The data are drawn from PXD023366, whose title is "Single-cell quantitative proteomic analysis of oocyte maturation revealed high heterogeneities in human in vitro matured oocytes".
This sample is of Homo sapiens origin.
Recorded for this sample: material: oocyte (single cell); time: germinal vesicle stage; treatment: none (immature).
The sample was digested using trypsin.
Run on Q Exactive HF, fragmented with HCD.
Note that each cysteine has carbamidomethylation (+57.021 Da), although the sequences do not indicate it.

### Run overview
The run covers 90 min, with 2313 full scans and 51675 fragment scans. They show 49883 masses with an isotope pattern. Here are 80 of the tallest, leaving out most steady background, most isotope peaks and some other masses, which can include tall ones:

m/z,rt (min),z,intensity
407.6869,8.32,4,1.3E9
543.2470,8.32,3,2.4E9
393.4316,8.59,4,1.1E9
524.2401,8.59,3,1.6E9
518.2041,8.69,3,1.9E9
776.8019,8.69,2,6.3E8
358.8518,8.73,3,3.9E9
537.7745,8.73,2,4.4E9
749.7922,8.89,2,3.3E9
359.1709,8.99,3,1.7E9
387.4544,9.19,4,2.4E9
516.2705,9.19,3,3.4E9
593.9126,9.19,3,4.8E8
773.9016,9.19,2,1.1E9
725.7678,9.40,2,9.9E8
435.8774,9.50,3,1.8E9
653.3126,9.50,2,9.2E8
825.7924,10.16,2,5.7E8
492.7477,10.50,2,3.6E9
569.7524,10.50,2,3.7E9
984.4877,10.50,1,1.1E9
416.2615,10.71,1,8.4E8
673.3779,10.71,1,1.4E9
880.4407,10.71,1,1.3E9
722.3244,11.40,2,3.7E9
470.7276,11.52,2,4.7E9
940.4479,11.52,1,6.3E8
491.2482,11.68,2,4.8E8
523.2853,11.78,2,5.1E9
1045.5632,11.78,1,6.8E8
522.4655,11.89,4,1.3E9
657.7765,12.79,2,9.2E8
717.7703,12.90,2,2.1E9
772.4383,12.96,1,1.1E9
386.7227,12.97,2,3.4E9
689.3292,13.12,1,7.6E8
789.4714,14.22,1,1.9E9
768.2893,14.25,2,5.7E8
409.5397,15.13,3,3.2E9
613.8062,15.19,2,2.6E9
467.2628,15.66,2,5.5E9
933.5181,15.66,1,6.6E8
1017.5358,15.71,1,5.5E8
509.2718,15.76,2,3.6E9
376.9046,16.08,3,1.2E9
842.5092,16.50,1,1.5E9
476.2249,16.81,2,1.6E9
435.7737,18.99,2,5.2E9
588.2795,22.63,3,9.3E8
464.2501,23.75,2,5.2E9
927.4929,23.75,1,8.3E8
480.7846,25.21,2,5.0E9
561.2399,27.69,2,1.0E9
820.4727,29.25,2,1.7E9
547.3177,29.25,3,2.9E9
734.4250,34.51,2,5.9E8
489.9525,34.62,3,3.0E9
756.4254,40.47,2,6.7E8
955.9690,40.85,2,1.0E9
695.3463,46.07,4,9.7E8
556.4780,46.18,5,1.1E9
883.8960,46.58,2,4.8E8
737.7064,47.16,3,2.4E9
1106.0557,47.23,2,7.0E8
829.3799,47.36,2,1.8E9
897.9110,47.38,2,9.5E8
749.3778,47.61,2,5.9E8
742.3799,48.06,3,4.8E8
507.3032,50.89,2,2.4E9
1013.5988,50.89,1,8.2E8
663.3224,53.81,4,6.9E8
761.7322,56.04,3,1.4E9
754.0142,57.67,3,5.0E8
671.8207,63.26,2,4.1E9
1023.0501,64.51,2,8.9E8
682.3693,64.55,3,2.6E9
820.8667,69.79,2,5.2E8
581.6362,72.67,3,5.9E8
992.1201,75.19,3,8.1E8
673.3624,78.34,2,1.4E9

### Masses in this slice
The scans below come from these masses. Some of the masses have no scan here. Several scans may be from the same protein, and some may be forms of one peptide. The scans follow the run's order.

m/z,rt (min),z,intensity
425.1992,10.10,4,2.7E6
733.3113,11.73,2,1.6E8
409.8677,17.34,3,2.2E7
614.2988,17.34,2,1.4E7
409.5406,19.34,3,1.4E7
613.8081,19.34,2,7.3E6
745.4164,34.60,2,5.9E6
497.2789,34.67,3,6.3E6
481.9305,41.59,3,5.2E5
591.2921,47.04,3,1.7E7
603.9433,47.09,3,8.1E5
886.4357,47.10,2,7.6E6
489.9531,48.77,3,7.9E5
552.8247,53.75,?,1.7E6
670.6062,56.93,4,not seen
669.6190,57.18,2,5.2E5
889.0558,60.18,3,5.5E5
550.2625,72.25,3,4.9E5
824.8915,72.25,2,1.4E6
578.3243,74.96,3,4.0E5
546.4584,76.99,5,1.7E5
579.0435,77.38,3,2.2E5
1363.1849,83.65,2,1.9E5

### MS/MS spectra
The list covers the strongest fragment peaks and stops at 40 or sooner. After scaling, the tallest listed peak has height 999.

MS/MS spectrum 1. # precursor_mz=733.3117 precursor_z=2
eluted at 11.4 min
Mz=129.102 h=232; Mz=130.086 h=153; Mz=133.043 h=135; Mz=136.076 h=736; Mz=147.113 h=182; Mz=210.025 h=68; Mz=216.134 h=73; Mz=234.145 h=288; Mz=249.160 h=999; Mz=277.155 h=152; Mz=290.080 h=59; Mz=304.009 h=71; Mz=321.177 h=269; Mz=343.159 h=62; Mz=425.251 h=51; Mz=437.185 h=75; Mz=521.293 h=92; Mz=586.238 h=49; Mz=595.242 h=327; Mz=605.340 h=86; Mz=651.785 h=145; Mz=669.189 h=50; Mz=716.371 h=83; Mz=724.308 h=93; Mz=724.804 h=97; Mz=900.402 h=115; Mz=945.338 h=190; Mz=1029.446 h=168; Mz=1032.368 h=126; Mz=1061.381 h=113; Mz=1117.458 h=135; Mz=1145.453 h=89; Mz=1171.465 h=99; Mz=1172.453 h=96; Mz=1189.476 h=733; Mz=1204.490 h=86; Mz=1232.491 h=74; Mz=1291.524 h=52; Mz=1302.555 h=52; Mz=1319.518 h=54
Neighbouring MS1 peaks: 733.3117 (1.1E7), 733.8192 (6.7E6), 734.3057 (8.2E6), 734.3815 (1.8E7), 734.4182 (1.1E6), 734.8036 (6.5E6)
Interpretation: YICENQDSISSK, carrying a sodium ion in place of a proton (+21.982 Da) at an undetermined site
Confidence in the match: 90%
Peak labels:
y1: 147.113
y2: 234.145
y3: 321.177
y5: 521.293
y9: 1029.446
y10: 1189.476
y10 2+: 595.242
y11: 1302.555
y11 2+: 651.785
b2: 277.155
b3: 437.185
b7: 945.338
b8: 1032.368
b9: 1145.453
b10: 1232.491
b11: 1319.518
y1-H2O: 129.102
y1-NH3: 130.086
y2-H2O: 216.134
y10-H2O: 1171.465
y10-NH3: 1172.453
y10-H2O 2+: 586.238
a2: 249.160
a9: 1117.458
a10: 1204.490
a11: 1291.524
precursor-H2O 2+: 724.308
precursor-NH3 2+: 724.804
immonium C(cam): 133.043
immonium Y: 136.076

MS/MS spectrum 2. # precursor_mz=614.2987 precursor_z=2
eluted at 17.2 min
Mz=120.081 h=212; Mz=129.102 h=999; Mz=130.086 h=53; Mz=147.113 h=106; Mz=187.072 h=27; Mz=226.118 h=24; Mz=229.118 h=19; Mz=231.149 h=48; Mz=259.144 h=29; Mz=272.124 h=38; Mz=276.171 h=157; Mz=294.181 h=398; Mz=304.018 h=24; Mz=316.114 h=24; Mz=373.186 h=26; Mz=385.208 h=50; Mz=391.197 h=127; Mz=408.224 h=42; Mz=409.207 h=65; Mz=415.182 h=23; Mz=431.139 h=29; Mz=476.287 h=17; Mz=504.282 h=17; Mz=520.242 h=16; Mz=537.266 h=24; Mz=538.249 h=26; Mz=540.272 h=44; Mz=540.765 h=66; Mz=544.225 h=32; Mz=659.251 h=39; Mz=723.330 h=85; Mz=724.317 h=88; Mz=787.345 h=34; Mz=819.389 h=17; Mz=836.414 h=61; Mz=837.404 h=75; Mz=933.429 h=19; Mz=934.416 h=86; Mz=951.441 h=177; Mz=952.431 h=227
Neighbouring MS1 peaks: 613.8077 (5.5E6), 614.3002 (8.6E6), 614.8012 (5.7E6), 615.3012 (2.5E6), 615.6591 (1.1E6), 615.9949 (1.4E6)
Interpretation: FKDLGEEN[+0.9840]FK
Confidence in the match: 98%
Peak labels:
y1: 147.113
y2: 294.181
y3: 409.207
y4: 538.249
y6: 724.317
y7: 837.404
y8: 952.431
y9 2+: 540.765
b2: 276.171
b3: 391.197
b4: 504.282
b7: 819.389
b8: 934.416
y1-H2O: 129.102
y1-NH3: 130.086
y4-H2O: 520.242
b2-NH3: 259.144
b3-H2O: 373.186
a4: 476.287
GE internal: 187.072
DL internal: 229.118
GEE internal: 316.114
DLGE internal: 415.182
GEEN[+0.9840] internal: 431.139
immonium F: 120.081

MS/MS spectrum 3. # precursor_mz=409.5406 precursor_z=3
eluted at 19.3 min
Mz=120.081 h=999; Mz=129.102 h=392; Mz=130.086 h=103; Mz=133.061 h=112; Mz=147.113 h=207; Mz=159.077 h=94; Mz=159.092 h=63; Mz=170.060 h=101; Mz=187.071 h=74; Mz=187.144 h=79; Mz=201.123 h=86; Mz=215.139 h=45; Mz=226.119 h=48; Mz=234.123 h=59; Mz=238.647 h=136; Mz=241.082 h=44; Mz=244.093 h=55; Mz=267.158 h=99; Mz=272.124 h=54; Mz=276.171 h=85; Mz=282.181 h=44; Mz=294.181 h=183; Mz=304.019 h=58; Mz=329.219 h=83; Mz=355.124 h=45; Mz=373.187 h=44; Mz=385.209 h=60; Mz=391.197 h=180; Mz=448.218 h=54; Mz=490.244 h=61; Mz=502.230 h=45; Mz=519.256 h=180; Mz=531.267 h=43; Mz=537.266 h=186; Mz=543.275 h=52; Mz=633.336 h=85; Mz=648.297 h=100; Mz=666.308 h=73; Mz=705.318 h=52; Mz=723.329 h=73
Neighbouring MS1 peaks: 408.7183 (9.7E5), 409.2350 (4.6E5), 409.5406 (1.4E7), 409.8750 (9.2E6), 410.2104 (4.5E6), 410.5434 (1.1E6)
Compared with scan 2, the neutral mass is about 0.98 Da lighter. The peaks in common include scan 2's b2, b3, y1 and y2. Shifted by that mass: scan 2's y4 to 537.266, y6 to 723.329.
Interpretation: FKDLGEENFK
Confidence in the match: 99%
Peak labels:
y1: 147.113
y2: 294.181
y4: 537.266
y5: 666.308
y6: 723.329
b2: 276.171
b3: 391.197
y1-H2O: 129.102
y1-NH3: 130.086
y4-H2O: 519.256
y5-H2O: 648.297
y6-H2O: 705.318
y9-H2O 2+: 531.267
b3-H2O: 373.187
GE-CO internal: 159.077
GE internal: 187.071
EN internal: 244.093
immonium F: 120.081

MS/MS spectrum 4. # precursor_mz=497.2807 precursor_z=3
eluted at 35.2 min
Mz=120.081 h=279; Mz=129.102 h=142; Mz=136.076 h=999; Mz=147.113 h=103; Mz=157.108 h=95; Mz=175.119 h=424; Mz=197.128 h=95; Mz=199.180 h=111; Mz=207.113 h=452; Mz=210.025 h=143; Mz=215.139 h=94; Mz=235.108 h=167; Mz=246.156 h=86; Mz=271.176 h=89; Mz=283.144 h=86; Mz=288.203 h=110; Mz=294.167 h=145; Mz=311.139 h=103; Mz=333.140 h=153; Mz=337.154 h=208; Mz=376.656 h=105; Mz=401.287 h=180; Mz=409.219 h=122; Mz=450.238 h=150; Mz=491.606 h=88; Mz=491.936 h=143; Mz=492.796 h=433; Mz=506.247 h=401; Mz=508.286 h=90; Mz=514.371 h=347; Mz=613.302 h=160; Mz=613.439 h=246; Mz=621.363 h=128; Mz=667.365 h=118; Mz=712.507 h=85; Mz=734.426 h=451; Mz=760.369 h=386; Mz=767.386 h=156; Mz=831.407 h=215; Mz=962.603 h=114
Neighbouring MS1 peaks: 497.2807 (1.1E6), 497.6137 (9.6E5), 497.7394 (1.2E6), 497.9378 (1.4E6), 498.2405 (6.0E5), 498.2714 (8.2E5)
Interpretation: RHPDYSVVLLLR with a sodium ion in place of a proton (+21.982 Da) (unlocalised)
Confidence in the match: 90%
Peak labels:
y1: 175.119
y2: 288.203
y3: 401.287
y4: 514.371
y5: 613.439
y6: 712.507
y8: 962.603
y11 2+: 667.365
b2: 294.167
y1-H2O: 157.108
y2-NH3: 271.176
precursor-NH3 3+: 491.606
immonium Y: 136.076
precursor-NH3 3+ isotope: 491.936

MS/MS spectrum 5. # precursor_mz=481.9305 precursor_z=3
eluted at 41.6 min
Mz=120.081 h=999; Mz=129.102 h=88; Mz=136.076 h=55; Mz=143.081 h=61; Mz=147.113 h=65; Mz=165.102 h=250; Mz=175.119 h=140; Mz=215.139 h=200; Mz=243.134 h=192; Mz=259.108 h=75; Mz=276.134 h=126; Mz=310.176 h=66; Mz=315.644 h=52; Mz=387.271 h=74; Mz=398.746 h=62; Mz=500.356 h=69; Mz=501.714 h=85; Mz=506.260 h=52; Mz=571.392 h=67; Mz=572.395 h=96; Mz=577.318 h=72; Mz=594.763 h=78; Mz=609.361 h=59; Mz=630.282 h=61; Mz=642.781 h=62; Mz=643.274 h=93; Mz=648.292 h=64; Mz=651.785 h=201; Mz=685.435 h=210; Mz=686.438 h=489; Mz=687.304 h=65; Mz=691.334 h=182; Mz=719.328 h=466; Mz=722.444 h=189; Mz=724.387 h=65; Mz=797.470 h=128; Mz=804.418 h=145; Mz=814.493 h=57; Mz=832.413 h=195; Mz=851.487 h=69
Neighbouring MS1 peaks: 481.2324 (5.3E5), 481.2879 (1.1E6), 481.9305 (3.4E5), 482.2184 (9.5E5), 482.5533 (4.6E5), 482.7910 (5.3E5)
Interpretation: KTEFITFDLTTK
Confidence in the match: 90%
Peak labels:
y1: 147.113
y5: 577.318
y6: 724.387
b4: 506.260
b5 2+: 310.176
y1-H2O: 129.102
immonium F: 120.081
Probable second peptide in the scan: FQNALLVR, charge 2, m/z 480.78; its peaks: y1 175.119, b2 276.134, y3 387.271, y4 500.356, y5 571.392, y6 685.435

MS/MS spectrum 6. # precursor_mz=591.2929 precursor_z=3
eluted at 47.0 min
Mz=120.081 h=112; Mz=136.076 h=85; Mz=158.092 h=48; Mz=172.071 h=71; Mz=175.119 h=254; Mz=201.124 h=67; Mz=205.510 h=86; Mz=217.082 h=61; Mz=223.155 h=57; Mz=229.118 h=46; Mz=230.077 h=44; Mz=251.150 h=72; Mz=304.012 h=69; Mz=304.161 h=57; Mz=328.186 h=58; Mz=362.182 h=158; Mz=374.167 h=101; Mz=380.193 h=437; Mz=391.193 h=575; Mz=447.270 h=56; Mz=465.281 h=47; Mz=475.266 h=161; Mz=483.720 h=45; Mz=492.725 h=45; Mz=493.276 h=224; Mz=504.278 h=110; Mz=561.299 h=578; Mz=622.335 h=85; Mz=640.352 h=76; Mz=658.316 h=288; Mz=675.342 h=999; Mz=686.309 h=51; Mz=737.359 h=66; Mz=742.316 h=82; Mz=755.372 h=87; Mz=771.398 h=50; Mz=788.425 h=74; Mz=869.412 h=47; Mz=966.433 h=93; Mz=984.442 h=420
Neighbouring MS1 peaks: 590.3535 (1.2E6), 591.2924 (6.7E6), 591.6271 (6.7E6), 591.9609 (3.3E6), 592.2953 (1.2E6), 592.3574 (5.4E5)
Interpretation: ELHIFDNDLNGISER
Confidence in the match: 99%
Peak labels:
y1: 175.119
y2: 304.161
y3: 391.193
y4: 504.278
y5: 561.299
y6: 675.342
y7: 788.425
b3: 380.193
b4: 493.276
b6: 755.372
b7: 869.412
b8: 984.442
b8 2+: 492.725
y1-NH3: 158.092
y3-NH3: 374.167
y6-NH3: 658.316
y7-NH3: 771.398
b3-H2O: 362.182
b4-H2O: 475.266
b5-H2O: 622.335
b6-H2O: 737.359
b8-H2O: 966.433
b8-H2O 2+: 483.720
a4: 465.281
NG internal: 172.071
IS internal: 201.124
SE internal: 217.082
LH-CO internal: 223.155
DL internal: 229.118
DN internal: 230.077
LH internal: 251.150
immonium F: 120.081

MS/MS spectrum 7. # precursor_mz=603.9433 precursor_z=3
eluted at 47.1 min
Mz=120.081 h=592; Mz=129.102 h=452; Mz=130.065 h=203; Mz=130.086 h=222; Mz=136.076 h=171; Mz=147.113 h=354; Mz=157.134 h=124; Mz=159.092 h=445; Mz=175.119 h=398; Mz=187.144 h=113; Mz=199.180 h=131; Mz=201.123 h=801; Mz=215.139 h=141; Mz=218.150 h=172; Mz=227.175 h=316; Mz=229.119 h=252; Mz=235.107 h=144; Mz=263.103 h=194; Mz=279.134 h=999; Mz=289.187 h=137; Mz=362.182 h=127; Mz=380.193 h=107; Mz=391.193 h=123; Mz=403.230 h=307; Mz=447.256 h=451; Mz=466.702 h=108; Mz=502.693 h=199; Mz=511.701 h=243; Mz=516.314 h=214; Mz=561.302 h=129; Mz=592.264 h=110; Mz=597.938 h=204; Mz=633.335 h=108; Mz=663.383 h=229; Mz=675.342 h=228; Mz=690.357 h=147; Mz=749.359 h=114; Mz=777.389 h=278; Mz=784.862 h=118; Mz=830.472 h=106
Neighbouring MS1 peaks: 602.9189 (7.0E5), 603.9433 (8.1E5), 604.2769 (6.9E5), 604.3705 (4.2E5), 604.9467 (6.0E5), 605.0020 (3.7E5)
Interpretation: ELHIFDNDLNGISER, carrying a calcium ion in place of two protons (+37.947 Da) at an undetermined site
Confidence in the match: 40%
Peak labels:
y1: 175.119
y3: 391.193
y5: 561.302
y6: 675.342
b3: 380.193
b8 2+: 511.701
b3-H2O: 362.182
b8-H2O 2+: 502.693
a2: 215.139
precursor-H2O 3+: 597.938
immonium F: 120.081

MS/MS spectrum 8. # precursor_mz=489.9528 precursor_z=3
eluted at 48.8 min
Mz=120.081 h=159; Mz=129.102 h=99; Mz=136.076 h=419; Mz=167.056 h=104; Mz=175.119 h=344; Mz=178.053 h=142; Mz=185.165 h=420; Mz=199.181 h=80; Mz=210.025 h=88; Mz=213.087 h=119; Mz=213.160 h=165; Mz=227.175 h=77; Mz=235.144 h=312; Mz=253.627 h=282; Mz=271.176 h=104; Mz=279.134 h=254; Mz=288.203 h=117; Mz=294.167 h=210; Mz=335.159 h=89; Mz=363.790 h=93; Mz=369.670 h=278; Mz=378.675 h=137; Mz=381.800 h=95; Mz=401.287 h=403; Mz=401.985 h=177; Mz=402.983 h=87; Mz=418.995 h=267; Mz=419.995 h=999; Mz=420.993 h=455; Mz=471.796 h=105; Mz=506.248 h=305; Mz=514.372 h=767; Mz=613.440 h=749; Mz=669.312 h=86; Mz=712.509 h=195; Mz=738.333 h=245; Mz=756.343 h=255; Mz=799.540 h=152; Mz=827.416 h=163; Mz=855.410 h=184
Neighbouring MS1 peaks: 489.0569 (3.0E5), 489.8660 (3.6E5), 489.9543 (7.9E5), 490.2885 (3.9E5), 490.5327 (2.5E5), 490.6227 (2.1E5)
Compared with scan 4, the neutral mass is about 21.98 Da lighter. Shared peaks include that scan's b2, y1, y2, y3, y4, y5 and y6.
Interpretation: RHPDYSVVLLLR
Confidence in the match: 99%
Peak labels:
y1: 175.119
y2: 288.203
y3: 401.287
y4: 514.372
y5: 613.440
y6: 712.509
y7: 799.540
b2: 294.167
b4: 506.248
b4 2+: 253.627
b5: 669.312
b5 2+: 335.159
b6: 756.343
b6 2+: 378.675
b7: 855.410
y2-NH3: 271.176
b6-H2O: 738.333
b6-H2O 2+: 369.670
a7: 827.416
VL-CO internal: 185.165
LL-CO internal: 199.181
PD internal: 213.087
VL internal: 213.160
LL internal: 227.175
immonium Y: 136.076

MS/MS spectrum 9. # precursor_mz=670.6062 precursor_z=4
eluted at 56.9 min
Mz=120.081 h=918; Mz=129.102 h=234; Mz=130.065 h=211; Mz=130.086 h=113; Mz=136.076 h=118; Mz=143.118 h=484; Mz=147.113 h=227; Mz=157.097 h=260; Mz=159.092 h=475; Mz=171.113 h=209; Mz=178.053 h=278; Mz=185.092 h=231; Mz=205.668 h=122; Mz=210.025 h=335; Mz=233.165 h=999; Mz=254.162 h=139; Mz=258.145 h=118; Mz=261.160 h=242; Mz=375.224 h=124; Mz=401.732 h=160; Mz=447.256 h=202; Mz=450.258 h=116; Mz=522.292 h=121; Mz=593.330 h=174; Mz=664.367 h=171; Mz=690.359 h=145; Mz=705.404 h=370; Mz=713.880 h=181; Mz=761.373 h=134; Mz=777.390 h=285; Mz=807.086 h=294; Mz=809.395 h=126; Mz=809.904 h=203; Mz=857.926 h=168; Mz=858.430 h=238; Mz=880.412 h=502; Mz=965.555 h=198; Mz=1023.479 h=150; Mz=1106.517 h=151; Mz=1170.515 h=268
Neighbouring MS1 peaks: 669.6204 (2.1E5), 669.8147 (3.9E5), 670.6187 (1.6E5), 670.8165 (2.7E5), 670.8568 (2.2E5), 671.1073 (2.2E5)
Interpretation: FIPRPPSVAPPPMVAEIPSAGTGPGSK plus a sodium ion in place of a proton (+21.982 Da), site not determined
Confidence in the match: 40%
Peak labels:
y1: 147.113
y9: 761.373
y10: 858.430
y17 2+: 809.395
y18 2+: 857.926
y25 3+: 807.086
b2: 261.160
b9: 965.555
y1-H2O: 129.102
y1-NH3: 130.086
a2: 233.165
SVA internal: 258.145
immonium F: 120.081
y17 2+ isotope: 809.904

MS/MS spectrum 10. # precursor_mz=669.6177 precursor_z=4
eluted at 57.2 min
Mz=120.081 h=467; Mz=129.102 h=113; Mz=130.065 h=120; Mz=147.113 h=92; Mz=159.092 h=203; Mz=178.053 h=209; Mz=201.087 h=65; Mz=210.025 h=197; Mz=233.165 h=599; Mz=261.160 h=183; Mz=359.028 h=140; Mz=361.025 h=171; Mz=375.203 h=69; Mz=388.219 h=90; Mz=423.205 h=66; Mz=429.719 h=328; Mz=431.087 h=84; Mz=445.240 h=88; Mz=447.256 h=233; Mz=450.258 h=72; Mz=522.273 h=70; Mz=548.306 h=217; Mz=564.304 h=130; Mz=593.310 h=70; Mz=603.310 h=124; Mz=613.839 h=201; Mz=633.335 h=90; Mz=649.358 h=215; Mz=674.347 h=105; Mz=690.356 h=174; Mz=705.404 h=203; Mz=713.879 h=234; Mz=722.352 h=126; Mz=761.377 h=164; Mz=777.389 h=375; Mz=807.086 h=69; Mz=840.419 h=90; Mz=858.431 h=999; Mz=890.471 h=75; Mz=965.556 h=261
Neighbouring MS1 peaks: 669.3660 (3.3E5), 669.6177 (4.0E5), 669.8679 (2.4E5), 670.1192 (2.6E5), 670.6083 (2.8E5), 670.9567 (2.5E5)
Interpretation: FIPRPPSVAPPPM[+15.9949]VAEIPSAGTGPGSK via the M+2 peak
Confidence in the match: 85%
Peak labels:
y1: 147.113
y4: 388.219
y5: 445.240
y7: 603.310
y8: 674.347
y9: 761.377
y10: 858.431
y10 2+: 429.719
b2: 261.160
b9: 965.556
y1-H2O: 129.102
y10-H2O: 840.419
a2: 233.165
AE internal: 201.087
immonium F: 120.081

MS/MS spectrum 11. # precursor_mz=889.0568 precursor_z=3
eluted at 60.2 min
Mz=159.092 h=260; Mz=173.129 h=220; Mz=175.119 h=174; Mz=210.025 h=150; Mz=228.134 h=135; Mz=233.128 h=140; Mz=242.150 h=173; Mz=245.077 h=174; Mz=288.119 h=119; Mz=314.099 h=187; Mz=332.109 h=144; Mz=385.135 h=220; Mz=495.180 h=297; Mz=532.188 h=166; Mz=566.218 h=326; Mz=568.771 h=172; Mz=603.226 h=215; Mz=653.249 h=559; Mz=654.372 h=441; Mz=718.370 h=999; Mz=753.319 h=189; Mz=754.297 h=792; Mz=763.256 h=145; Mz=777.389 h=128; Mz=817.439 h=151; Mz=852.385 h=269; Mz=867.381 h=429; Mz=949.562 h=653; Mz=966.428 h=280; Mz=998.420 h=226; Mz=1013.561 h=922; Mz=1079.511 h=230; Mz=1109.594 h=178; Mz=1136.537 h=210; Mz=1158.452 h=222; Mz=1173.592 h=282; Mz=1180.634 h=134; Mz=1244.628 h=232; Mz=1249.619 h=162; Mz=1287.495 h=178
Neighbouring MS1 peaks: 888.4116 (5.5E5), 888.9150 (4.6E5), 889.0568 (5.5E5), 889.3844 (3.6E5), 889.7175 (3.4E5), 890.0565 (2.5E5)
Interpretation: HPNCMLVNIGLEECMLTSACCR
Confidence in the match: 99%
Peak labels:
y1: 175.119
y3: 495.180
y4: 566.218
y5: 653.249
y6: 754.297
y7: 867.381
y8: 998.420
y9: 1158.452
y10: 1287.495
b6: 753.319
b7: 852.385
b8: 966.428
b9: 1079.511
b10: 1136.537
b10 2+: 568.771
b11: 1249.619
NI internal: 228.134
Probable second peptide in the scan: DESAEACPVVPLWM[+15.9949]R, charge 2, m/z 888.41; its peaks: b2 245.077, b3 332.109, b5 532.188, b6 603.226, y5 718.370, b7 763.256, y6 817.439, y8 1013.561, y9 1173.592, y10 1244.628

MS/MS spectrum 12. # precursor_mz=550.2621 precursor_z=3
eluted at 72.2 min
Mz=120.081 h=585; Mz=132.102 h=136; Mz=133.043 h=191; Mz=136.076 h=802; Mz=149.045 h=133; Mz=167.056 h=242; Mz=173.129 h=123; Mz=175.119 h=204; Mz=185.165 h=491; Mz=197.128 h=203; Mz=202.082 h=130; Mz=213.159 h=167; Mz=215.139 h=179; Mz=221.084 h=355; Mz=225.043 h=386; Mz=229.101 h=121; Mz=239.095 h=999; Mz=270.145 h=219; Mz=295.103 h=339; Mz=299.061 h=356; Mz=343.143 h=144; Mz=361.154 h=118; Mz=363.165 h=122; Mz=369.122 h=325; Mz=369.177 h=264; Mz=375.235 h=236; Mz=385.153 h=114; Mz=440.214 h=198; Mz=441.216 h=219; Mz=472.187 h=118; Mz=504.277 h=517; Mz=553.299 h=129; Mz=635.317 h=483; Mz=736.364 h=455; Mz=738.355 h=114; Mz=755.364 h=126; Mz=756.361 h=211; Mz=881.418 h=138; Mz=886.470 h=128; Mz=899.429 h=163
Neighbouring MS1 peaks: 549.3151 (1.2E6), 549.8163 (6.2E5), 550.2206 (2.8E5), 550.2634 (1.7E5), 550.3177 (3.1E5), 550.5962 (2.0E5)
Interpretation: EICSLFYTMESLR
Confidence in the match: 99%
Peak labels:
y1: 175.119
y3: 375.235
y4: 504.277
y5: 635.317
y6: 736.364
y7: 899.429
y7-H2O: 881.418
y7-H2O 2+: 441.216
b3-H2O: 385.153
b4-H2O: 472.187
a2: 215.139
ICS-H2O internal: 343.143
ICS internal: 361.154
immonium F: 120.081
immonium C(cam): 133.043
immonium Y: 136.076

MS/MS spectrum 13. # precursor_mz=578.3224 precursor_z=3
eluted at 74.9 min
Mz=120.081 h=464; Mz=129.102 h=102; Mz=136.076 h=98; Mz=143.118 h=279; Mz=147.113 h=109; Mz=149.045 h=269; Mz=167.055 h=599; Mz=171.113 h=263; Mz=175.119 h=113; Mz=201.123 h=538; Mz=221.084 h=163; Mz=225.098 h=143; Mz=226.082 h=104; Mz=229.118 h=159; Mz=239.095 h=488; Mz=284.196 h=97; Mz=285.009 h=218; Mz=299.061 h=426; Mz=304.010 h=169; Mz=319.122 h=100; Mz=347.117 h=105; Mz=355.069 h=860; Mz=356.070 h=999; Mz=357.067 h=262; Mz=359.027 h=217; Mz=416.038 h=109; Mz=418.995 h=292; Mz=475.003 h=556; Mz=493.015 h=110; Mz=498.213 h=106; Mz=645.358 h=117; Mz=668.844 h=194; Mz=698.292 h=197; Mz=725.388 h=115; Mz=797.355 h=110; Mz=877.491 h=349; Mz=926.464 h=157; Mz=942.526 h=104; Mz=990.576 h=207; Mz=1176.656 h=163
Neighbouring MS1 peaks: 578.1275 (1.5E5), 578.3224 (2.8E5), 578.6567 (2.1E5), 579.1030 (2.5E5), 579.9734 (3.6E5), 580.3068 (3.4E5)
Interpretation: VAILCWITCTVLKR
Confidence in the match: 90%
Peak labels:
y1: 175.119
y7: 877.491
y8: 990.576
y9: 1176.656
y10 2+: 668.844
y11 2+: 725.388
b2: 171.113
b3: 284.196
a2: 143.118

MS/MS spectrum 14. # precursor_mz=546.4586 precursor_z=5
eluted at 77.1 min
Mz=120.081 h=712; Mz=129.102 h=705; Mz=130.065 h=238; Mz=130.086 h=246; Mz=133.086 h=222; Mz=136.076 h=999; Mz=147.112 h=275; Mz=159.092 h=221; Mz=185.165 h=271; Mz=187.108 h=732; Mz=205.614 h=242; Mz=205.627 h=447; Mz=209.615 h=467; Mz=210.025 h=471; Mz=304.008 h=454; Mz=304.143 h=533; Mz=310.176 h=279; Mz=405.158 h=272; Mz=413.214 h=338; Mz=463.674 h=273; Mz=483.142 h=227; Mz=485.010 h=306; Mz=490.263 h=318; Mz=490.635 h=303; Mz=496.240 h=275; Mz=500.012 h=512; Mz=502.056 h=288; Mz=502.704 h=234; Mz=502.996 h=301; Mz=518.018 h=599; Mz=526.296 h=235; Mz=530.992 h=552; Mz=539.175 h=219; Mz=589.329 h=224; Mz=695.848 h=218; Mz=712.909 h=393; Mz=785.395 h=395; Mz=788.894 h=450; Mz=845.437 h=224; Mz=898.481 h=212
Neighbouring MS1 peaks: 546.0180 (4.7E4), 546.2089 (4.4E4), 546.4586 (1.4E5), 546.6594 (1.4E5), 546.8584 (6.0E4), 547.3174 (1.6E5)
Interpretation: none found

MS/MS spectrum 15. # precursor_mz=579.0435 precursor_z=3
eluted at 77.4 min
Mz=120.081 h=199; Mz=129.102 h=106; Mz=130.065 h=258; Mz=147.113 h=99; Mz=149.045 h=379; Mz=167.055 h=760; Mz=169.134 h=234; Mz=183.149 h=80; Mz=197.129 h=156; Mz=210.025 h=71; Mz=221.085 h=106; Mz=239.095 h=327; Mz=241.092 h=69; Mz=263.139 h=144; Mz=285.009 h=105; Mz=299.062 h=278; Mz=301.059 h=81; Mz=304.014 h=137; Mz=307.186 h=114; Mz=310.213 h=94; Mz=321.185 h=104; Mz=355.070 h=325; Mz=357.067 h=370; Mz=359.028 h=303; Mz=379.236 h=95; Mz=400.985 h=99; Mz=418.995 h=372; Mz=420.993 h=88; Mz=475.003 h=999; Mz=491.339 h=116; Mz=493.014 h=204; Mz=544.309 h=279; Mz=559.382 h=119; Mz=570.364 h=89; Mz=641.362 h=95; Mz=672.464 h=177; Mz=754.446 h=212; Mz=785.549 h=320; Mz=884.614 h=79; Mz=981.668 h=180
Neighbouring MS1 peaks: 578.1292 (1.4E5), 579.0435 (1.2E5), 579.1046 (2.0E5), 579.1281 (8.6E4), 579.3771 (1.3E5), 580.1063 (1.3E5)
Interpretation: STQKVPIPVLLVSLLK
Confidence in the match: 99%
Peak labels:
y1: 147.113
y5: 559.382
y6: 672.464
y7: 785.549
y8: 884.614
y9: 981.668
y9 2+: 491.339
b5: 544.309
b6: 641.362
b6 2+: 321.185
b7: 754.446
y1-H2O: 129.102
VPI internal: 310.213

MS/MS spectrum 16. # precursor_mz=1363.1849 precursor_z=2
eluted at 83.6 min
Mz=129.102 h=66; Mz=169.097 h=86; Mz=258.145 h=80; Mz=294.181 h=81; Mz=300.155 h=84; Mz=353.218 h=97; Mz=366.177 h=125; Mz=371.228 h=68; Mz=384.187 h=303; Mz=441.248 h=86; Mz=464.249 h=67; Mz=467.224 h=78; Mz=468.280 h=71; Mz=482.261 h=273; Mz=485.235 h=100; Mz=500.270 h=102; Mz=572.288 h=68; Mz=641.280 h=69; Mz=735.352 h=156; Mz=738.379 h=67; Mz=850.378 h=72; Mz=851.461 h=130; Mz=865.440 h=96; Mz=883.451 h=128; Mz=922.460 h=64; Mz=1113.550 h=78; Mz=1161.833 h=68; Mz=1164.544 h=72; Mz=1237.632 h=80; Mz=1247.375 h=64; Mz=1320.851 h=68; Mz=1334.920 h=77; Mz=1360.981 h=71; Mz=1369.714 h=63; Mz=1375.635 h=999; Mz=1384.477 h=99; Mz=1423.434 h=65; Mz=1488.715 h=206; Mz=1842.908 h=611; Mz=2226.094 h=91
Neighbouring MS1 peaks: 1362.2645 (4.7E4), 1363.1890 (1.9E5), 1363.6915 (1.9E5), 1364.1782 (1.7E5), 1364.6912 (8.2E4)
Interpretation: EIGVTPASQPGSIIPNSNLDYMFFK
Confidence in the match: 90%
Peak labels:
y2: 294.181
y3: 441.248
y4: 572.288
y5: 735.352
y6: 850.378
y9: 1164.544
y11: 1375.635
y12: 1488.715
y16: 1842.908
y20: 2226.094
y20 2+: 1113.550
b3: 300.155
b5: 500.270
b9: 883.451
b13: 1237.632
y1-H2O: 129.102
b5-H2O: 482.261
b9-H2O: 865.440
PA internal: 169.097
GVT internal: 258.145
IGVT internal: 371.228
PASQ internal: 384.187
PGSII internal: 468.280

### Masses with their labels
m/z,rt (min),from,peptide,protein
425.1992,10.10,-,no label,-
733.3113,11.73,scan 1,YICENQDSISSK with a sodium ion in place of a proton (+21.982 Da); the site is not settled,ALB
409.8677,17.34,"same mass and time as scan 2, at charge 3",FKDLGEEN[+0.9840]FK,ALB
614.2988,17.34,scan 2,FKDLGEEN[+0.9840]FK,ALB
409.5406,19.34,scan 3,FKDLGEENFK,ALB
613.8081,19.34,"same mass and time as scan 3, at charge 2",FKDLGEENFK,ALB
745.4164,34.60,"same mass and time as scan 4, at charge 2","RHPDYSVVLLLR plus a sodium ion in place of a proton (+21.982 Da), site not determined",ALB
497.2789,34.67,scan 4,RHPDYSVVLLLR + a sodium ion in place of a proton (+21.982 Da) (site open),ALB
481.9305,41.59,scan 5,KTEFITFDLTTK,FBXW12
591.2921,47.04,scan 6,ELHIFDNDLNGISER,NLRP11
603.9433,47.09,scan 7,"ELHIFDNDLNGISER plus a calcium ion in place of two protons (+37.947 Da), site not determined (only a guess)","NLRP11, if the peptide is right"
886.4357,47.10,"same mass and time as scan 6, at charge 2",ELHIFDNDLNGISER,NLRP11
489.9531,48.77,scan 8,RHPDYSVVLLLR,ALB
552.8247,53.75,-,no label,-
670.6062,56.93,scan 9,FIPRPPSVAPPPMVAEIPSAGTGPGSK with a sodium ion in place of a proton (+21.982 Da) (unlocalised) (only a guess),"YBX2, if the peptide is right"
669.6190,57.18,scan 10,FIPRPPSVAPPPM[+15.9949]VAEIPSAGTGPGSK via the M+2 peak,YBX2
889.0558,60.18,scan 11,HPNCMLVNIGLEECMLTSACCR,NLRP11
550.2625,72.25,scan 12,EICSLFYTMESLR,NLRP11
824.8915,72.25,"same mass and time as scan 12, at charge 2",EICSLFYTMESLR,NLRP11
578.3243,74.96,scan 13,VAILCWITCTVLKR,NLRP11
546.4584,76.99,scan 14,no label,-
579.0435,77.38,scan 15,STQKVPIPVLLVSLLK,NLRP11
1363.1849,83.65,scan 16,EIGVTPASQPGSIIPNSNLDYMFFK,NLRP11

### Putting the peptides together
- Scans 1, 2, 3, 4 and 8: 3 peptides of Albumin (ALB, P02768). These scans cover residues 35-44, 287-298 and 361-372 of its 609 residues.
- Scans 6, 11, 12, 13, 15 and 16: 6 peptides of NACHT, LRR and PYD domains-containing protein 11 (NLRP11, P59045). These scans cover residues 249-264, 338-351, 624-651, 886-907 and 990-1014 of its 1033 residues. Scan 7 may belong here too.